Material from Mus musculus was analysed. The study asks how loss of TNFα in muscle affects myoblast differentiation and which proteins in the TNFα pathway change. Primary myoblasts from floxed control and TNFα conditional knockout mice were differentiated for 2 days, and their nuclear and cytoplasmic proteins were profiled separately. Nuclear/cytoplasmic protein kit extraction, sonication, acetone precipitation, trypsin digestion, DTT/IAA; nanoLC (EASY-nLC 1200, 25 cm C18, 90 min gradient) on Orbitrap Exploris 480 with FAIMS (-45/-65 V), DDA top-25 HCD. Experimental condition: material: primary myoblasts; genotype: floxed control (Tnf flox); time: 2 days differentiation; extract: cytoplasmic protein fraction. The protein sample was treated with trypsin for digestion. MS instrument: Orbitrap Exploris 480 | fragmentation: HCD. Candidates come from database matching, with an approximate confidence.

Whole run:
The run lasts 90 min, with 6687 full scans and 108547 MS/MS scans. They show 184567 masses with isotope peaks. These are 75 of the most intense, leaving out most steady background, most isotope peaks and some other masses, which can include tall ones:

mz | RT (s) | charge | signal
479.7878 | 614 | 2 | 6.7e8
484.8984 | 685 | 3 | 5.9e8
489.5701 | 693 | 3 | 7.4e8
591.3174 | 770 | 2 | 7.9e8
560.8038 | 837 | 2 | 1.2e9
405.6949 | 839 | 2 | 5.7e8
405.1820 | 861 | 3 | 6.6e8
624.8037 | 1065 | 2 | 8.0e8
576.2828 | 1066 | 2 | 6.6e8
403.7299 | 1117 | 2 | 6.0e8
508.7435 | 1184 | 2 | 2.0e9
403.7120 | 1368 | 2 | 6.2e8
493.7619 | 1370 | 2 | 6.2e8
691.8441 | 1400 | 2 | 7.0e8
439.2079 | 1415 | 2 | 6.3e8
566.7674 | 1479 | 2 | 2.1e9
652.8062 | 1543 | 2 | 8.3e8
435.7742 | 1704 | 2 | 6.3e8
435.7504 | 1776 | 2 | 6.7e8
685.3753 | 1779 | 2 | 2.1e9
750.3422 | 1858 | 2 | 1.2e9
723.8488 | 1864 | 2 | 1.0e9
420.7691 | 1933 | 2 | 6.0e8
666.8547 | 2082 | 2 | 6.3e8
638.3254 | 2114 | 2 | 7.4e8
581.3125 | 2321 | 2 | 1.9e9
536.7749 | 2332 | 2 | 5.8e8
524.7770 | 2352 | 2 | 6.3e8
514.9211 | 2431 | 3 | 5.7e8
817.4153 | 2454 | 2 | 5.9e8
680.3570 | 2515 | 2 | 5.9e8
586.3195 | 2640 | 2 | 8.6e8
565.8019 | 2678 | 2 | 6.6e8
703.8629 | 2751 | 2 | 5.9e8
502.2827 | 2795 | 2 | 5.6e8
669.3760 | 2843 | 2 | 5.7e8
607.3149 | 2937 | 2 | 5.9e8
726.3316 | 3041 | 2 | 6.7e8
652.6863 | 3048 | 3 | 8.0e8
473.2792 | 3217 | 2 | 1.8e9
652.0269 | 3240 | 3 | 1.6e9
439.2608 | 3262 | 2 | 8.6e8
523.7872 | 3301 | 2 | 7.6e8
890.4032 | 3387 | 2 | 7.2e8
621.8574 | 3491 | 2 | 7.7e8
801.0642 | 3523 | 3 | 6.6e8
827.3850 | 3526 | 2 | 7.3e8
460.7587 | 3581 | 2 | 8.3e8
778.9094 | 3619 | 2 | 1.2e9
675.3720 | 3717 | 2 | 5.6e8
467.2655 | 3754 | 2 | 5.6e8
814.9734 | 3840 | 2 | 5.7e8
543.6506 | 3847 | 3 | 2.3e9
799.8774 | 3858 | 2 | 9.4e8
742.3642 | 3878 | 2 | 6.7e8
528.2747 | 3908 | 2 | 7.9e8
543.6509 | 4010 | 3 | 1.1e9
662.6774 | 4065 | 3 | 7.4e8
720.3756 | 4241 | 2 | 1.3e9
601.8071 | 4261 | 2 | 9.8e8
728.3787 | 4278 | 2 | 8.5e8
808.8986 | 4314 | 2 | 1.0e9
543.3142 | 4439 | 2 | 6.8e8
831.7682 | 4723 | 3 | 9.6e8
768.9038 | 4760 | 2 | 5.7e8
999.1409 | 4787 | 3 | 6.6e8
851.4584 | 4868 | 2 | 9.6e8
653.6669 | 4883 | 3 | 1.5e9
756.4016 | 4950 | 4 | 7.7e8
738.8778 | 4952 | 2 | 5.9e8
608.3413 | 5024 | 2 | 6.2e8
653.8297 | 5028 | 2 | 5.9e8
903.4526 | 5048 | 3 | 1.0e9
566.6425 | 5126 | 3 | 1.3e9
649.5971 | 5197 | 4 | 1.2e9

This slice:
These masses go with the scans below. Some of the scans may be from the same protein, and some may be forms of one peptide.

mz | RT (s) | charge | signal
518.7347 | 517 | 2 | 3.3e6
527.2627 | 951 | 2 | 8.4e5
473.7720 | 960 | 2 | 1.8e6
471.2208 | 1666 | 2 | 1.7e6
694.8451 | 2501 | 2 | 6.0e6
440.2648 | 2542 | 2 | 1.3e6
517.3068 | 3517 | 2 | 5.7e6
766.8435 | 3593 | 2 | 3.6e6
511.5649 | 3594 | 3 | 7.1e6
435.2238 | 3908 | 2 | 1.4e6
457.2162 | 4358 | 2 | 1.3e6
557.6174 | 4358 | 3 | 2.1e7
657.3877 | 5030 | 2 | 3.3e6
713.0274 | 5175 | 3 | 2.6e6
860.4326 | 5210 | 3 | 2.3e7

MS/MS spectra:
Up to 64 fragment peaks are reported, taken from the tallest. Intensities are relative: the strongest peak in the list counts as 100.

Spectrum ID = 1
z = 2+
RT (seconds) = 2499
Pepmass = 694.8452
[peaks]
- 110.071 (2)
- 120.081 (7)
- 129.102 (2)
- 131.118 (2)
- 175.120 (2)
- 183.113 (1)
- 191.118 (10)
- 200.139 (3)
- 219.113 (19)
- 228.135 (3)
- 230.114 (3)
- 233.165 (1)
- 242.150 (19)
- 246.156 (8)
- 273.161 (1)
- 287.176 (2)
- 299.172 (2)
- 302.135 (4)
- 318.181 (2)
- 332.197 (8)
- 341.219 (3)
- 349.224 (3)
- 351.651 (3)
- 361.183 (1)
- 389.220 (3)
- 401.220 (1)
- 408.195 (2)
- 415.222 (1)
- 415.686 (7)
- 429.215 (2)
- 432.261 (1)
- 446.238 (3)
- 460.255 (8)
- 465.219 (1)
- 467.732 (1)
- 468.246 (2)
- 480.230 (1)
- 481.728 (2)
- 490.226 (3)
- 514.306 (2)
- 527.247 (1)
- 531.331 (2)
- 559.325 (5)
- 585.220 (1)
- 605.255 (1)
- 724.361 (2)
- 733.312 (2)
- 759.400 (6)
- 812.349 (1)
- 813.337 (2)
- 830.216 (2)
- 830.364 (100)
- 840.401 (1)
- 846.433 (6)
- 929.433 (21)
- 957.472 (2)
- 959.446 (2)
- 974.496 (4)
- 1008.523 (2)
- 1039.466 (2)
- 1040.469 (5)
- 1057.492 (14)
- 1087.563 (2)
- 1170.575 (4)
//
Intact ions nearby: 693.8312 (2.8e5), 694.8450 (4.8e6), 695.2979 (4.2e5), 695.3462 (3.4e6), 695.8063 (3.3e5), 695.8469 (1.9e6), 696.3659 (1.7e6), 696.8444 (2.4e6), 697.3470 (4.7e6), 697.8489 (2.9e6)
Matched peaks: 175.120 y1 +R | 246.156 y2 +A | 361.183 y3 +D | 490.226 y4 +E | 605.255 y5 +D | 733.312 y6 +Q | 830.364 y7 +P | 415.686 y7^2 | 929.433 y8 +V | 465.219 y8^2 | 1057.492 y9 +Q | 1170.575 y10 +I | 219.113 b2 +AF | 332.197 b3 +I | 460.255 b4 +Q | 559.325 b5 +V | 812.349 y7-H2O | 813.337 y7-NH3 | 1040.469 y9-NH3 | 191.118 a2 | 432.261 a4 | 531.331 a5 | 200.139 internal-QV-CO | 228.135 internal-QV | 242.150 internal-IQ | 341.219 internal-IQV | 389.220 internal-FIQ | 585.220 internal-PQDED | 120.081 imm(F)
Top candidate: AFIQVPQDEDAR
Estimated confidence: very strong, 99%
From: Staphylococcal nuclease domain-containing protein 1 (Snd1, Q78PY7)

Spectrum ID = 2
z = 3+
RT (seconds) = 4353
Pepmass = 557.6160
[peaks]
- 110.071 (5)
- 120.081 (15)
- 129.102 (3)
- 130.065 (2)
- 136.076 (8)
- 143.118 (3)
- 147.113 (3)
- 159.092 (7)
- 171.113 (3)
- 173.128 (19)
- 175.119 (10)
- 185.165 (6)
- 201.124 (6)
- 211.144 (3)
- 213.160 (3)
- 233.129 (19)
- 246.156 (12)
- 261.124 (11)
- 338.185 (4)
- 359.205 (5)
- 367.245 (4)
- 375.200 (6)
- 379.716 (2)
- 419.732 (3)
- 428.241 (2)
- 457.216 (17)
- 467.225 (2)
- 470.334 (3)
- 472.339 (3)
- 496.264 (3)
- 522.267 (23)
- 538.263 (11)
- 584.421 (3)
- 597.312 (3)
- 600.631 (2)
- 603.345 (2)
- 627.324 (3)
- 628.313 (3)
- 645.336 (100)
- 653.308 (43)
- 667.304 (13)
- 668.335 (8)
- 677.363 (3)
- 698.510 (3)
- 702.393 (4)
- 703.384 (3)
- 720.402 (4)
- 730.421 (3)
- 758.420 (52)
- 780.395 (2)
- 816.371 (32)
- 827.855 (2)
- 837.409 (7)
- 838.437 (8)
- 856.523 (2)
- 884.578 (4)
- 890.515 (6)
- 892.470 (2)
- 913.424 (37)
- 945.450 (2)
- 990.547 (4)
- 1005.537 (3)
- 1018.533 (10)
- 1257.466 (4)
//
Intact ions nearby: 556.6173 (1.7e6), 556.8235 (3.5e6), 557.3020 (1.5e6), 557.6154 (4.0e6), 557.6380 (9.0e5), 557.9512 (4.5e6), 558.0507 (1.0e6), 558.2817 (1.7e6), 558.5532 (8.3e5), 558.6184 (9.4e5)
Matched peaks: 175.119 y1 +R | 246.156 y2 +A | 375.200 y3 +E | 522.267 y4 +F | 653.308 y5 +M | 816.371 y6 +Y | 913.424 y7 +P | 457.216 y7^2 | 367.245 b3 +RPL | 645.336 b5 +YD | 758.420 b6 +I | 379.716 b6^2 | 428.241 b7^2 +P | 1018.533 b8 +Y | 627.324 b5-H2O | 628.313 b5-NH3 | 730.421 a6 | 990.547 a8 | 211.144 internal-PL | 233.129 internal-PY-CO | 261.124 internal-PY | 120.081 imm(F) | 136.076 imm(Y)
Top candidate: RPLYDIPYMFEAR
Estimated confidence: very strong, 99%
From: Staphylococcal nuclease domain-containing protein 1 (Snd1, Q78PY7)

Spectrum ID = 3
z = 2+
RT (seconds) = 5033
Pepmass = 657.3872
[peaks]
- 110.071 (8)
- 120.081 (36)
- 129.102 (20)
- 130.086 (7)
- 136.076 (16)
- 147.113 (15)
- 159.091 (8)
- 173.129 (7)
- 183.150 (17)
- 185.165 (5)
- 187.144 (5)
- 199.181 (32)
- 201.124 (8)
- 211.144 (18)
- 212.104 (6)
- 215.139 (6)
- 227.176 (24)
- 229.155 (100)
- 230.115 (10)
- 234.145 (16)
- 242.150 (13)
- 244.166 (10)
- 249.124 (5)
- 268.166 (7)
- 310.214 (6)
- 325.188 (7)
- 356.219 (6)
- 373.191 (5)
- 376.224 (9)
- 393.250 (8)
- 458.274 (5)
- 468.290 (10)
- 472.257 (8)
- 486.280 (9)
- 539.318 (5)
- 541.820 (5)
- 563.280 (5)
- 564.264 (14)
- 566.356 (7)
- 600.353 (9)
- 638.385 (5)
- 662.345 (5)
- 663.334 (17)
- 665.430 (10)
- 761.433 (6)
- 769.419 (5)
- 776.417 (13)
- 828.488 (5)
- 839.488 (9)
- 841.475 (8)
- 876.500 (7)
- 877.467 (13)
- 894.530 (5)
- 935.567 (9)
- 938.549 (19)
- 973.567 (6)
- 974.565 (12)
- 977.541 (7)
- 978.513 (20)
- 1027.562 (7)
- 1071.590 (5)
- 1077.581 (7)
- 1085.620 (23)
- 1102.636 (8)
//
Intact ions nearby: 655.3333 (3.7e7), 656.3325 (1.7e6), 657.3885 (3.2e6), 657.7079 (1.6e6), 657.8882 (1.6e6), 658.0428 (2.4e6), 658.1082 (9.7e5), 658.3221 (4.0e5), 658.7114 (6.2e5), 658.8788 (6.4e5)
Matched peaks: 229.155 y2 +PL | 376.224 y3 +F | 242.150 b3 +AGL | 373.191 b4 +M | 486.280 b5 +L | 356.219 b7^2 +KP | 839.488 b8 +Q | 938.549 b9 +V | 1085.620 b10 +F | 211.144 y2-H2O | 325.188 internal-PQV | 472.257 internal-PQVF | 120.081 imm(F)
Top candidate: AGLMLKPQVFPL
Estimated confidence: very strong, 99%
From: BOS complex subunit NOMO1 (Nomo1, Q6GQT9)

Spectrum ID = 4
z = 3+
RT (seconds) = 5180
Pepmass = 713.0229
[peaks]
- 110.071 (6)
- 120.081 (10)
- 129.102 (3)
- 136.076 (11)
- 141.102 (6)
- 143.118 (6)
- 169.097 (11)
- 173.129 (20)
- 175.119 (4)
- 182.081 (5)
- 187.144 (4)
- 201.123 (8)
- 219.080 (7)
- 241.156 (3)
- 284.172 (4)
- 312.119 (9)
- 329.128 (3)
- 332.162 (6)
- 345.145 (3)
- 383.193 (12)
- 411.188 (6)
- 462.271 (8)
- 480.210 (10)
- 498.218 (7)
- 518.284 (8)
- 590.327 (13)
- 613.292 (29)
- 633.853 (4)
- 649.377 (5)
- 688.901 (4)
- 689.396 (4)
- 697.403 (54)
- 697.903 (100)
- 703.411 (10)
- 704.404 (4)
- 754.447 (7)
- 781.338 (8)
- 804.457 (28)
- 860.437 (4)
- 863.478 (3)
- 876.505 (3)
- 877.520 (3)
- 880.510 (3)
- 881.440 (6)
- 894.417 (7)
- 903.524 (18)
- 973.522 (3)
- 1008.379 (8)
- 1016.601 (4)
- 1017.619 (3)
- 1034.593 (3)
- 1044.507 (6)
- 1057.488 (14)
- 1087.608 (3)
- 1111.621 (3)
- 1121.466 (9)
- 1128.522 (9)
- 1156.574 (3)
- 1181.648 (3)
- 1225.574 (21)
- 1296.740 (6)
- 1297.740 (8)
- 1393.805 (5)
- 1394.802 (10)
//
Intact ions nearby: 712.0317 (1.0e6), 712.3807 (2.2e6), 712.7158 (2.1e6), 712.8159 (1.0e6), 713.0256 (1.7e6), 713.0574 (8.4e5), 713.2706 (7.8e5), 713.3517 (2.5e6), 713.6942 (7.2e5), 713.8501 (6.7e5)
Matched peaks: 175.119 y1 +R | 462.271 y4 +SLS | 590.327 y5 +Q | 703.411 y6 +L | 804.457 y7 +T | 903.524 y8 +V | 1016.601 y9 +L | 1008.379 b9 | 1121.466 b10 +L | 169.097 b2-H2O | 329.128 b3-H2O
Top candidate: VSC[Carbamidomethyl]LDTC[Carbamidomethyl]GDLLVTLQSLSR
Estimated confidence: strong, 90%
From: BOS complex subunit NOMO1 (Nomo1, Q6GQT9)

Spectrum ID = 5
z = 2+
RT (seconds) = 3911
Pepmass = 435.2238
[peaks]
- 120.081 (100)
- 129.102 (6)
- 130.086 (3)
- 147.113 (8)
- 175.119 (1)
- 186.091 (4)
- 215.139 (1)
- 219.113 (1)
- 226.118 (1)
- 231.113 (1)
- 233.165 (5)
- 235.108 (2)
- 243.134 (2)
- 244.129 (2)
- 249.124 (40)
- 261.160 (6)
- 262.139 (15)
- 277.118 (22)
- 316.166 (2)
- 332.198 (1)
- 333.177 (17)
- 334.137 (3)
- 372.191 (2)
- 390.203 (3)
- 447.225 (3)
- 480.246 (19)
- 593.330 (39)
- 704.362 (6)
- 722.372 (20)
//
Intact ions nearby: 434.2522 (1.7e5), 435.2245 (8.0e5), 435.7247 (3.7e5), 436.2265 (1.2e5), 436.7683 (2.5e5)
Matched peaks: 147.113 y1 +K | 262.139 y2 +D | 333.177 y3 +A | 480.246 b5 | 129.102 y1-H2O | 130.086 y1-NH3 | 244.129 y2-H2O | 372.191 y4-H2O
Top candidate: [Gln->pyro-Glu]-QLPSAGADK
Estimated confidence: moderate, 70%
From: Alpha-endosulfine (Ensa, P60840), if the peptide is right

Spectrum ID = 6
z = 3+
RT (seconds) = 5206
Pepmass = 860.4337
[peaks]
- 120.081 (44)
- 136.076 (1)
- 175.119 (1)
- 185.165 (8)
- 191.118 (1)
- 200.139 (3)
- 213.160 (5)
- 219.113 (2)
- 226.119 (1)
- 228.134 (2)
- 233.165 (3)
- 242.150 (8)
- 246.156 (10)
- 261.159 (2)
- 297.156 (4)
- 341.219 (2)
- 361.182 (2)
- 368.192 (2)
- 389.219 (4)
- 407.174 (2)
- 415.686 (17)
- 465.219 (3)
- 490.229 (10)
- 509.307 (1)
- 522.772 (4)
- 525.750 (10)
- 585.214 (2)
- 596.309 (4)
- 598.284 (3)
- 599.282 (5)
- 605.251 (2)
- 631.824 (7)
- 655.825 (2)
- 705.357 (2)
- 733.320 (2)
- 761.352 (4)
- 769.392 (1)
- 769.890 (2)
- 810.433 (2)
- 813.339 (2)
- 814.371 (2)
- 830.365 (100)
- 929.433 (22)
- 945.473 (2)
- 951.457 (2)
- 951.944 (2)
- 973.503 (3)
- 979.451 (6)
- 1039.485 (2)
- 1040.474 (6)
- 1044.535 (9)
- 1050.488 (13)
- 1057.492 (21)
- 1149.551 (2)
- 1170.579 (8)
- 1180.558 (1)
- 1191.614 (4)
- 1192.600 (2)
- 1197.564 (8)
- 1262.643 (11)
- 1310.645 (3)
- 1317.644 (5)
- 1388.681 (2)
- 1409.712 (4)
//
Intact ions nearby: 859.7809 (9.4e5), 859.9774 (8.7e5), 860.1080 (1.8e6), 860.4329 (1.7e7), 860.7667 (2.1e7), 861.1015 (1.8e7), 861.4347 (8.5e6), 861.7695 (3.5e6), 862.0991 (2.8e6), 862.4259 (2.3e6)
Against scan 1, the neutral mass is about 1190.60 Da heavier. Recurring here: that scan's y4, y5, y7, y7^2, y8, y8^2, y9 and y10. Moved by the same mass: that scan's b2 to 1409.712 (b13 here).
Matched peaks: 175.119 y1 +R | 246.156 y2 +A | 361.182 y3 +D | 490.229 y4 +E | 605.251 y5 +D | 830.365 y7 +PQ | 415.686 y7^2 | 929.433 y8 +V | 465.219 y8^2 | 1057.492 y9 +Q | 1170.579 y10 +I | 1317.644 y11 +F | 1388.681 y12 +A | 213.160 b2 +VL | 509.307 b5 +PAQ | 810.433 b8 +ATE | 973.503 b9 +Y | 1044.535 b10 +A | 1191.614 b11 +F | 1262.643 b12 +A | 1409.712 b13 +F | 813.339 y7-NH3 | 407.174 y7-NH3^2 | 1039.485 y9-H2O | 1040.474 y9-NH3 | 185.165 a2 | 191.118 internal-AF-CO | 200.139 internal-QV-CO | 219.113 internal-AF | 226.119 internal-PQ | 228.134 internal-QV | 233.165 internal-FI-CO | 242.150 internal-IQ | 261.159 internal-FI | 297.156 internal-PAQ | 341.219 internal-IQV | 368.192 internal-PAQA | 389.219 internal-FIQ | 585.214 internal-PQDED | 598.284 internal-PAQATE | 120.081 imm(F) | 136.076 imm(Y)
Top candidate: VLPAQATEYAFAFIQVPQDEDAR
Estimated confidence: very strong, 99%
From: Staphylococcal nuclease domain-containing protein 1 (Snd1, Q78PY7)

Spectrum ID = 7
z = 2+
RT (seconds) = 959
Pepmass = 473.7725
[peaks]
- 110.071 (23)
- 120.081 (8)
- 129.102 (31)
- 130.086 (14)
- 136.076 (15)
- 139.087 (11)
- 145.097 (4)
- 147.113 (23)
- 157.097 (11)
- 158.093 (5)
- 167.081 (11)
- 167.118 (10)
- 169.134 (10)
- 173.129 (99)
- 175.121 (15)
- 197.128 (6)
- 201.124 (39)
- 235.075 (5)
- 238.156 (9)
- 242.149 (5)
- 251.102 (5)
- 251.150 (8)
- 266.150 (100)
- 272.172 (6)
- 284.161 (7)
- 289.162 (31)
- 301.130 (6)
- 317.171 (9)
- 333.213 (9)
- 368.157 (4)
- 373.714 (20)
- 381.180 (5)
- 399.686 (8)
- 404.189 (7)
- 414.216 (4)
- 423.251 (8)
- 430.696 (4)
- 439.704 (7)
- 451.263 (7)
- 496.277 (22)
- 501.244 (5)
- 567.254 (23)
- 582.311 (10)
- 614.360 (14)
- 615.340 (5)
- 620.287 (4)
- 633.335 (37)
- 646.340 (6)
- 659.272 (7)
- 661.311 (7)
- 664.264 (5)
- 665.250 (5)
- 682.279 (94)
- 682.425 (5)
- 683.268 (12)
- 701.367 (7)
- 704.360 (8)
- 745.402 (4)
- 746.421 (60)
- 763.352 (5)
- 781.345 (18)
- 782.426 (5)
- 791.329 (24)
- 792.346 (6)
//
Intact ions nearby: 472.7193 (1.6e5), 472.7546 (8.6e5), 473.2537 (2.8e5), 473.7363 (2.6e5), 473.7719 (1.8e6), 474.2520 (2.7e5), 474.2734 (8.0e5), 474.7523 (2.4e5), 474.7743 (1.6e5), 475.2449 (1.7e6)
Matched peaks: 147.113 y1 +K | 333.213 y3 +SV | 496.277 y4 +Y | 633.335 y5 +H | 317.171 y5^2 | 746.421 y6 +I | 373.714 y6^2 | 423.251 y7^2 +V | 201.124 b2 +TV | 451.263 b4 +IH | 701.367 b6 +YS | 129.102 y1-H2O | 130.086 y1-NH3 | 782.426 b7-H2O | 173.129 a2 | 414.216 internal-IHY | 501.244 internal-IHYS | 110.071 imm(H) | 136.076 imm(Y)
Top candidate: TVIHYSVK
Estimated confidence: very strong, 99%
From: Cysteine sulfinic acid decarboxylase (Csad, Q9DBE0)

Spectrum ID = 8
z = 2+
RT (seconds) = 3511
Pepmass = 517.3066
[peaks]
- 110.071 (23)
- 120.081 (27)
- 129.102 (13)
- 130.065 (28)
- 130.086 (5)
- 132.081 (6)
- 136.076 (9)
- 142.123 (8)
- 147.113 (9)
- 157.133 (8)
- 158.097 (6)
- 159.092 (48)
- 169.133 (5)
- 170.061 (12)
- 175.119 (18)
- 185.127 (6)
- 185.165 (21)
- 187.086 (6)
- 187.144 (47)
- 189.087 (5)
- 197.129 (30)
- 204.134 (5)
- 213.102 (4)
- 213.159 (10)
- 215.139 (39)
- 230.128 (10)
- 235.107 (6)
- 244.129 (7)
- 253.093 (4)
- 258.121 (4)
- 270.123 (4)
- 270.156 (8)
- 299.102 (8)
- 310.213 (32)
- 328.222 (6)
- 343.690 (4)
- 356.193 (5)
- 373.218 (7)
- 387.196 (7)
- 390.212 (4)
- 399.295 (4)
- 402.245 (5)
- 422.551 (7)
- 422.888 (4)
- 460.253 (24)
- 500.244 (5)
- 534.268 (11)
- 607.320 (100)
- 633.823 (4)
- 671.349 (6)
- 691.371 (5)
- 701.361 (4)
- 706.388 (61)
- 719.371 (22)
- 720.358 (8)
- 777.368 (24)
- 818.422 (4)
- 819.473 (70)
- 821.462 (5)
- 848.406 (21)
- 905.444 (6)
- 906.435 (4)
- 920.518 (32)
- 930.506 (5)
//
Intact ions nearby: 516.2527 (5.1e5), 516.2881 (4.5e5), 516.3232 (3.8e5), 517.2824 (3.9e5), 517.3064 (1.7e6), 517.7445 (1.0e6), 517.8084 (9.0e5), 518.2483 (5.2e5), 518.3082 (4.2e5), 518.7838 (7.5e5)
Matched peaks: 175.119 y1 +R | 373.218 y3 +PT | 460.253 y4 +S | 607.320 y5 +F | 706.388 y6 +V | 819.473 y7 +L | 920.518 y8 +T | 215.139 b2 +IT | 328.222 b3 +L | 356.193 y3-NH3 | 197.129 b2-H2O | 310.213 b3-H2O | 187.144 a2 | 185.165 internal-LV-CO | 213.159 internal-LV | 235.107 internal-FS | 120.081 imm(F)
Top candidate: ITLVFSPTR
Estimated confidence: very strong, 99%
From: BOS complex subunit NOMO1 (Nomo1, Q6GQT9)

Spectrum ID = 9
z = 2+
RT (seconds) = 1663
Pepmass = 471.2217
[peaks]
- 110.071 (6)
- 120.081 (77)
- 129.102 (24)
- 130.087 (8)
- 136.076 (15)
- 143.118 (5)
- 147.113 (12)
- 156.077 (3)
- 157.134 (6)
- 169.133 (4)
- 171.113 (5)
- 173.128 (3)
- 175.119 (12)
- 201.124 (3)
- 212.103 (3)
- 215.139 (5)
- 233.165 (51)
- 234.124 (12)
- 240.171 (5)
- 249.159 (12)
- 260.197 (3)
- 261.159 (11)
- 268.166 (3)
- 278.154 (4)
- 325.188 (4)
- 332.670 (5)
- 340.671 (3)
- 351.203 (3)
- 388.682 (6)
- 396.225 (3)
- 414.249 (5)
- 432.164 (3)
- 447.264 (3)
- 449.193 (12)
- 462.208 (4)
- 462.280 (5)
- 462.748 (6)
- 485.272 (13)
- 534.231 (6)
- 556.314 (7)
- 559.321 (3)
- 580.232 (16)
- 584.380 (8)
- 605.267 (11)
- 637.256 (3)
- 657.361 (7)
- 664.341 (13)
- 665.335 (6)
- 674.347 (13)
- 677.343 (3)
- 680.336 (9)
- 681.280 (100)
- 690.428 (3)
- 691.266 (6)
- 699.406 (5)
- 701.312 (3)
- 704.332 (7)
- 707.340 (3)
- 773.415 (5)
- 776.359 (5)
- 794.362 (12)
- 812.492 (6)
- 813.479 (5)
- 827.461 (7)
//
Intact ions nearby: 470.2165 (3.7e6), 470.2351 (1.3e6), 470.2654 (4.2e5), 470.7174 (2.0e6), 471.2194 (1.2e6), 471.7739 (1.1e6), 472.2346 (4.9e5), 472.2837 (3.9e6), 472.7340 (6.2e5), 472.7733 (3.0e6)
Matched peaks: 175.119 y1 +R | 449.193 y3 +C[Carbamidomethyl]N | 580.232 y4 +M | 681.280 y5 +T | 794.362 y6 +L | 261.159 b2 +FL | 432.164 y3-NH3 | 776.359 y6-H2O | 388.682 y6-H2O^2 | 233.165 a2 | 215.139 internal-LT | 120.081 imm(F)
Top candidate: FLTMC[Carbamidomethyl]NR
Estimated confidence: very strong, 99%
From: FAS-associated factor 1 (Faf1, P54731)

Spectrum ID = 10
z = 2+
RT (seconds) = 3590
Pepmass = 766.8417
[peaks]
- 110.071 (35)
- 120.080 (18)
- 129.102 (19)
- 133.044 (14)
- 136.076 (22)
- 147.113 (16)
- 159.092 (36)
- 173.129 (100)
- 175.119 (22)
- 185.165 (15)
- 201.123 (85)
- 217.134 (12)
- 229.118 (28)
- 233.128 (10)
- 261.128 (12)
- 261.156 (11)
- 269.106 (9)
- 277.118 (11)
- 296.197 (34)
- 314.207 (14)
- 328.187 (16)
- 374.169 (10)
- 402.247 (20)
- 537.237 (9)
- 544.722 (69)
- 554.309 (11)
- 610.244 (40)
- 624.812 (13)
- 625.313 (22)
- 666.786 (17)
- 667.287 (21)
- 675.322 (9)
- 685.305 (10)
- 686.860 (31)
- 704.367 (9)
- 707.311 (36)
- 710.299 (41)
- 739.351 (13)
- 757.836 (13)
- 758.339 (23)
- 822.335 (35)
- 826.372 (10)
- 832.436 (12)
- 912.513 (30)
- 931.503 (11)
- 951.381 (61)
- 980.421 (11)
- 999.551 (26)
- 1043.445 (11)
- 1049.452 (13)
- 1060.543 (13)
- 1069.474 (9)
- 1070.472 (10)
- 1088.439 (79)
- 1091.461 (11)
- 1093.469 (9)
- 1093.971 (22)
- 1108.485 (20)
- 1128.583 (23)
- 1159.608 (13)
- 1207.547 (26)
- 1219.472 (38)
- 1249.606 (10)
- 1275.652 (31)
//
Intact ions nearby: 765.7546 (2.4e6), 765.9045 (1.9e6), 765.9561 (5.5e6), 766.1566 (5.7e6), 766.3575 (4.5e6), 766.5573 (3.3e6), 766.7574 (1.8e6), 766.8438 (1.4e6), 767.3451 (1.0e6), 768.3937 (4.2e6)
Matched peaks: 175.119 y1 +R | 707.311 y4 +WC[Carbamidomethyl]W | 822.335 y5 +D | 951.381 y6 +E | 1088.439 y7 +H | 544.722 y7^2 | 1219.472 y8 +M | 610.244 y8^2 | 666.786 y9^2 +I | 710.299 y10^2 +S | 201.123 b2 +IS | 314.207 b3 +I | 826.372 b7 | 296.197 b3-H2O | 173.129 a2 | 757.836 precursor-H2O^2 | 269.106 internal-MH | 110.071 imm(H) | 133.044 imm(C(cam)) | 159.092 imm(W) | 667.287 y9^2 iso1 | 758.339 precursor-H2O^2 iso1
Top candidate: ISIMHEDWC[Carbamidomethyl]WR
Estimated confidence: very strong, 99%
From: BOS complex subunit NOMO1 (Nomo1, Q6GQT9)

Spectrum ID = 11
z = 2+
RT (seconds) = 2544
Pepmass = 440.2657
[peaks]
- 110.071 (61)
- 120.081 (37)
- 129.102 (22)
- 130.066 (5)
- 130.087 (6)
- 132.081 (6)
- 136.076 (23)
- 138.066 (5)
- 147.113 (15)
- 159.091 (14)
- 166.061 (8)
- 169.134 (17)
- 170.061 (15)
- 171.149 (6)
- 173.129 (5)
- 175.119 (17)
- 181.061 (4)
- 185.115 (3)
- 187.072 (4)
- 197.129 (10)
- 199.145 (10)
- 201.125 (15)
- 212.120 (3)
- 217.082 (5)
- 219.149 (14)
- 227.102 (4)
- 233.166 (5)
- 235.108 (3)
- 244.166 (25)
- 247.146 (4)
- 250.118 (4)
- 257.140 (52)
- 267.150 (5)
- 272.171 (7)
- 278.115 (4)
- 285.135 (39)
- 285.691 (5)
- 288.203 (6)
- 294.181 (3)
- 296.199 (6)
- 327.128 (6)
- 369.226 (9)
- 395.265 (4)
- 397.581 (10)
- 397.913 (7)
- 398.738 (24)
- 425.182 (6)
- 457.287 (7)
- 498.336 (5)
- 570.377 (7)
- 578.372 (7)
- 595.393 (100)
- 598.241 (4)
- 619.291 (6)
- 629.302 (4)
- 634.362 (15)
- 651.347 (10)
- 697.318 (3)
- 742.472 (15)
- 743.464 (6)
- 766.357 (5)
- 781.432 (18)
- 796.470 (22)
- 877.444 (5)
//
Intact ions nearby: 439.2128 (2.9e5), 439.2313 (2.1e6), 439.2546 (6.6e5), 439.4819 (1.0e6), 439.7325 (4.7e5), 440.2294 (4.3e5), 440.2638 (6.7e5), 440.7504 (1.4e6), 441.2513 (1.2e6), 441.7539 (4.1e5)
Matched peaks: 175.119 y1 +R | 288.203 y2 +L | 498.336 y4 +PL | 595.393 y5 +P | 285.135 b2 +HF | 578.372 y5-NH3 | 257.140 a2 | 110.071 imm(H) | 120.081 imm(F)
Top candidate: HFPPLLR
Estimated confidence: very strong, 98%
From: BOS complex subunit NOMO1 (Nomo1, Q6GQT9)

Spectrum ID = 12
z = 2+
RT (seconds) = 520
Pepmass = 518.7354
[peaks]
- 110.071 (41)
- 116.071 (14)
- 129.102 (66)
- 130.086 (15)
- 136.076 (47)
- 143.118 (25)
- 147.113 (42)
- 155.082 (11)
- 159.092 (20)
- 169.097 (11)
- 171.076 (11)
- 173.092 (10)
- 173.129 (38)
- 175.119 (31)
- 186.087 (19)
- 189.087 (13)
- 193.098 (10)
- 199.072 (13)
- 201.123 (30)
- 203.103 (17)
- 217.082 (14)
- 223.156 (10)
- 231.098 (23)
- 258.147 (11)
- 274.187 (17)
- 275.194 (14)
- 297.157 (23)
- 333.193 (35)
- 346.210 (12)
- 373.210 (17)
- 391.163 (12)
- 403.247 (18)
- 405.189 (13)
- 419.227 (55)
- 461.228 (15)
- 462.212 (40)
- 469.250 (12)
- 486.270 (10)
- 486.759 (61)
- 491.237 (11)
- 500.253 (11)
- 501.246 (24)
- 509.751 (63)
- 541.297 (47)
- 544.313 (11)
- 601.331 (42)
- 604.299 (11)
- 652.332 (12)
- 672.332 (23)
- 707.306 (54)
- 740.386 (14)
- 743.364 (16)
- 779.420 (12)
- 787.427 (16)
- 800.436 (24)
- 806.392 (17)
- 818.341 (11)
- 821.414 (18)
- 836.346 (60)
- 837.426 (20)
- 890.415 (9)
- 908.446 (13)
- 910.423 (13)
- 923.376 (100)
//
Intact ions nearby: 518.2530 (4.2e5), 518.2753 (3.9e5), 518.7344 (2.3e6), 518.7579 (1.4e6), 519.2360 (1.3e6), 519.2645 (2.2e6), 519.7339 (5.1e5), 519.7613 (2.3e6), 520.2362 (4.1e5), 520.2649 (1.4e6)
Matched peaks: 147.113 y1 +K | 346.210 y3 +QA | 604.299 y5 +EE | 707.306 y6 +C | 836.346 y7 +E | 923.376 y8 +S | 201.123 b2 +LS | 129.102 y1-H2O | 130.086 y1-NH3 | 818.341 y7-H2O | 173.129 a2
Top candidate: LSECEEQAK
Estimated confidence: very strong, 99%
From: Staphylococcal nuclease domain-containing protein 1 (Snd1, Q78PY7)

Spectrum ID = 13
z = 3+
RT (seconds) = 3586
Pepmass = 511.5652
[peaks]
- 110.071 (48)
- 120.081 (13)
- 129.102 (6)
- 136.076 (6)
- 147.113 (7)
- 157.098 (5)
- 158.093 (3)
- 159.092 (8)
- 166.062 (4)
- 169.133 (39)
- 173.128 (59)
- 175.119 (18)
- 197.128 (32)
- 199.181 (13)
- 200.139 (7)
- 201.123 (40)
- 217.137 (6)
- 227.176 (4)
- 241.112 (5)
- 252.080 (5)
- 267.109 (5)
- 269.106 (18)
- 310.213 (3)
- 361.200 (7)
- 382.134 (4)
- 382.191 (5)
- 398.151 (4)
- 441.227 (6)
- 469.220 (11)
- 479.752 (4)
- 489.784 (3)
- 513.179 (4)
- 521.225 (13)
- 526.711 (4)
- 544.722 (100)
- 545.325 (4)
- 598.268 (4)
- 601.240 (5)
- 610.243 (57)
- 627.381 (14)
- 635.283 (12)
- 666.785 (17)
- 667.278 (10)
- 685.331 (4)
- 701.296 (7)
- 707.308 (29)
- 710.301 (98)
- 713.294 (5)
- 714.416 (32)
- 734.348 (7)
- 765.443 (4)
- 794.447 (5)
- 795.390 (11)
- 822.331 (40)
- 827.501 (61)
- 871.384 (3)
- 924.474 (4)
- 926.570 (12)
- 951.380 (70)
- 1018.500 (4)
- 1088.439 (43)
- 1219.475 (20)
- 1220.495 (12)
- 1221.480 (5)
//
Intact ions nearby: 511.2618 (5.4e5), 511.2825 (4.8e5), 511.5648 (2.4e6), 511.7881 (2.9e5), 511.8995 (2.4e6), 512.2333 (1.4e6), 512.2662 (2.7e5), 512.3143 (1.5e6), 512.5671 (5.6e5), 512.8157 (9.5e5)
The same neutral mass as scan 10, at another charge and at about the same time. The peaks in common include that scan's y5, y6, y7, y7^2, y8, y8^2, y9^2 and y10^2.
Matched peaks: 175.119 y1 +R | 361.200 y2 +W | 521.225 y3 +C[Carbamidomethyl] | 707.308 y4 +W | 822.331 y5 +D | 951.380 y6 +E | 1088.439 y7 +H | 544.722 y7^2 | 1219.475 y8 +M | 610.243 y8^2 | 666.785 y9^2 +I | 710.301 y10^2 +S | 201.123 b2 +IS | 158.093 y1-NH3 | 601.240 y8-H2O^2 | 701.296 y10-H2O^2 | 173.128 a2 | 241.112 internal-MH-CO | 267.109 internal-HE | 269.106 internal-MH | 382.134 internal-HED | 382.191 internal-IMH | 398.151 internal-MHE | 469.220 internal-SIMH | 513.179 internal-MHED | 110.071 imm(H) | 159.092 imm(W)
Top candidate: ISIMHEDWC[Carbamidomethyl]WR
Estimated confidence: very strong, 99%
From: BOS complex subunit NOMO1 (Nomo1, Q6GQT9)

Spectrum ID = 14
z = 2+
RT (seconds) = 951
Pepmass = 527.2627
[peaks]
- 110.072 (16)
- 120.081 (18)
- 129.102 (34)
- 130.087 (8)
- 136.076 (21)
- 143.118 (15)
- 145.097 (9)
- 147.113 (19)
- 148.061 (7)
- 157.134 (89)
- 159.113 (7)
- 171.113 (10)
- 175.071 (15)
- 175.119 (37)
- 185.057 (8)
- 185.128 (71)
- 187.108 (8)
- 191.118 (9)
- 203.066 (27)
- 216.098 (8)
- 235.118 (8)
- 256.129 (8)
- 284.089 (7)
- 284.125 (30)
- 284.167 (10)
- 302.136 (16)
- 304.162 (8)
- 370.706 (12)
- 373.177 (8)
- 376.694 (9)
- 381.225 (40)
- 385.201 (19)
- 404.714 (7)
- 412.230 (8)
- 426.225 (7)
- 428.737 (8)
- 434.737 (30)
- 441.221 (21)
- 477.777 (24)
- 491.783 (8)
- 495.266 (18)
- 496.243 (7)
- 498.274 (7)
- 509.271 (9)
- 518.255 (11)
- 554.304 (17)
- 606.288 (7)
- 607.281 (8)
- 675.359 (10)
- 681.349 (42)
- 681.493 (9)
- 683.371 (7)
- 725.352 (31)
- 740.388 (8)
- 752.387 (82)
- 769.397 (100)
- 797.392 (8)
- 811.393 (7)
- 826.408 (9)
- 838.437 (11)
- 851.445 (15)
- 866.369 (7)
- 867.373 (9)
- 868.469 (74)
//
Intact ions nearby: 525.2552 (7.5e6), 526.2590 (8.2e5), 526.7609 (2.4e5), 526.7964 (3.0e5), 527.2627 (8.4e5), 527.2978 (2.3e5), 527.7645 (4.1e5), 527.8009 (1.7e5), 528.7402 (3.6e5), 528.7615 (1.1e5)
Matched peaks: 147.113 y1 +K | 284.167 y2 +H | 381.225 y3 +P | 495.266 y4 +N | 681.349 y5 +W | 752.387 y6 +A | 376.694 y6^2 | 851.445 y7 +V | 426.225 y7^2 | 203.066 b2 +DS | 302.136 b3 +V | 373.177 b4 +A | 129.102 y1-H2O | 130.087 y1-NH3 | 185.057 b2-H2O | 284.125 b3-H2O | 175.071 a2 | 518.255 precursor-H2O^2 | 110.072 imm(H)
Top candidate: DSVAWNPHK
Estimated confidence: very strong, 99%
From: Cysteine sulfinic acid decarboxylase (Csad, Q9DBE0) (or a close relative)

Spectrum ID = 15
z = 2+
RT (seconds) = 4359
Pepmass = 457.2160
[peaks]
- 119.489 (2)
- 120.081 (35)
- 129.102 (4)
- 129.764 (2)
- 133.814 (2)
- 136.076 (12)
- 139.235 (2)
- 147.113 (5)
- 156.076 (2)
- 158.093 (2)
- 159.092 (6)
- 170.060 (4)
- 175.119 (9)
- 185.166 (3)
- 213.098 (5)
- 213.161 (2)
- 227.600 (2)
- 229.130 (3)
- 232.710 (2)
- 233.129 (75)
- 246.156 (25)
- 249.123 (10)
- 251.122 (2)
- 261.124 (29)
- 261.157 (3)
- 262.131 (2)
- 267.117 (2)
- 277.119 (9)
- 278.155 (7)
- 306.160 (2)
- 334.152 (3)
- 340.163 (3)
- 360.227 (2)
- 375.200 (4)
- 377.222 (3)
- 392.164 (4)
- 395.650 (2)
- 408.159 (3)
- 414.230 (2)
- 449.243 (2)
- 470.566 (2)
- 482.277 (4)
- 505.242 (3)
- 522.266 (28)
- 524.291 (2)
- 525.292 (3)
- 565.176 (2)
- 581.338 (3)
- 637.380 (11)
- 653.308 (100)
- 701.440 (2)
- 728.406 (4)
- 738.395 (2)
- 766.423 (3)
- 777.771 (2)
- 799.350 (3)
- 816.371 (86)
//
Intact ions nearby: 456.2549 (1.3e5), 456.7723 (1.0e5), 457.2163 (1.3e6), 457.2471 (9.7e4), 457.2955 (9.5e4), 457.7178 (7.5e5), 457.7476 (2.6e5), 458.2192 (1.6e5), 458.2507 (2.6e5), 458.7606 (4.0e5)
Relative to scan 2, the neutral mass is about 757.41 Da lighter. The two peak together, so the shorter may have broken off the longer in the ion source. The peaks in common include scan 2's y1, y2, y3, y4, y5 and y6. Shifted by that mass: that scan's b8 to 261.124 (b2 here).
Matched peaks: 175.119 y1 +R | 246.156 y2 +A | 375.200 y3 +E | 522.266 y4 +F | 653.308 y5 +M | 816.371 y6 +Y | 261.124 b2 +PY | 392.164 b3 +M | 158.093 y1-NH3 | 229.130 y2-NH3 | 505.242 y4-NH3 | 799.350 y6-NH3 | 233.129 a2 | 249.123 internal-FE-CO | 277.119 internal-FE | 408.159 internal-MFE | 120.081 imm(F) | 136.076 imm(Y)
Top candidate: PYMFEAR
Estimated confidence: very strong, 99%
From: Staphylococcal nuclease domain-containing protein 1 (Snd1, Q78PY7)

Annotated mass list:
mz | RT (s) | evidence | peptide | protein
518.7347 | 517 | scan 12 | LSECEEQAK | Snd1
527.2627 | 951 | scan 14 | DSVAWNPHK | Csad (or a close relative)
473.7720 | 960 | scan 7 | TVIHYSVK | Csad
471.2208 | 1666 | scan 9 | FLTMC[Carbamidomethyl]NR | Faf1
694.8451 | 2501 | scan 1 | AFIQVPQDEDAR | Snd1
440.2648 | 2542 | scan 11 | HFPPLLR | Nomo1
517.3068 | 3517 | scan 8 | ITLVFSPTR | Nomo1
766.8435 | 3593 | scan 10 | ISIMHEDWC[Carbamidomethyl]WR | Nomo1
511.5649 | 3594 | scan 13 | ISIMHEDWC[Carbamidomethyl]WR | Nomo1
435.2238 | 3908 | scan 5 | [Gln->pyro-Glu]-QLPSAGADK (uncertain) | Ensa, if the peptide is right
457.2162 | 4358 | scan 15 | PYMFEAR | Snd1
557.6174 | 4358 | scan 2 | RPLYDIPYMFEAR | Snd1
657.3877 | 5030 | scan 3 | AGLMLKPQVFPL | Nomo1
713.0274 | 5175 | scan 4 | VSC[Carbamidomethyl]LDTC[Carbamidomethyl]GDLLVTLQSLSR | Nomo1
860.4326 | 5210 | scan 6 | VLPAQATEYAFAFIQVPQDEDAR | Snd1

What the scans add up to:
- Scans 1, 2, 6, 12 and 15: 5 peptides of Staphylococcal nuclease domain-containing protein 1 (Snd1, Q78PY7). These scans cover residues 149-157, 391-403 and 788-810 of its 910 residues.
- Scans 3, 4, 8, 10, 11 and 13: 5 peptides of BOS complex subunit NOMO1 (Nomo1, Q6GQT9). These scans cover residues 467-478, 501-519, 549-559, 1091-1097 and 1133-1141 of its 1214 residues.
- Scans 7 and 14: 2 peptides of Cysteine sulfinic acid decarboxylase (Csad, Q9DBE0). These scans cover residues 76-83 and 297-305 of its 493 residues. 1 of the peptides could also come from a close relative.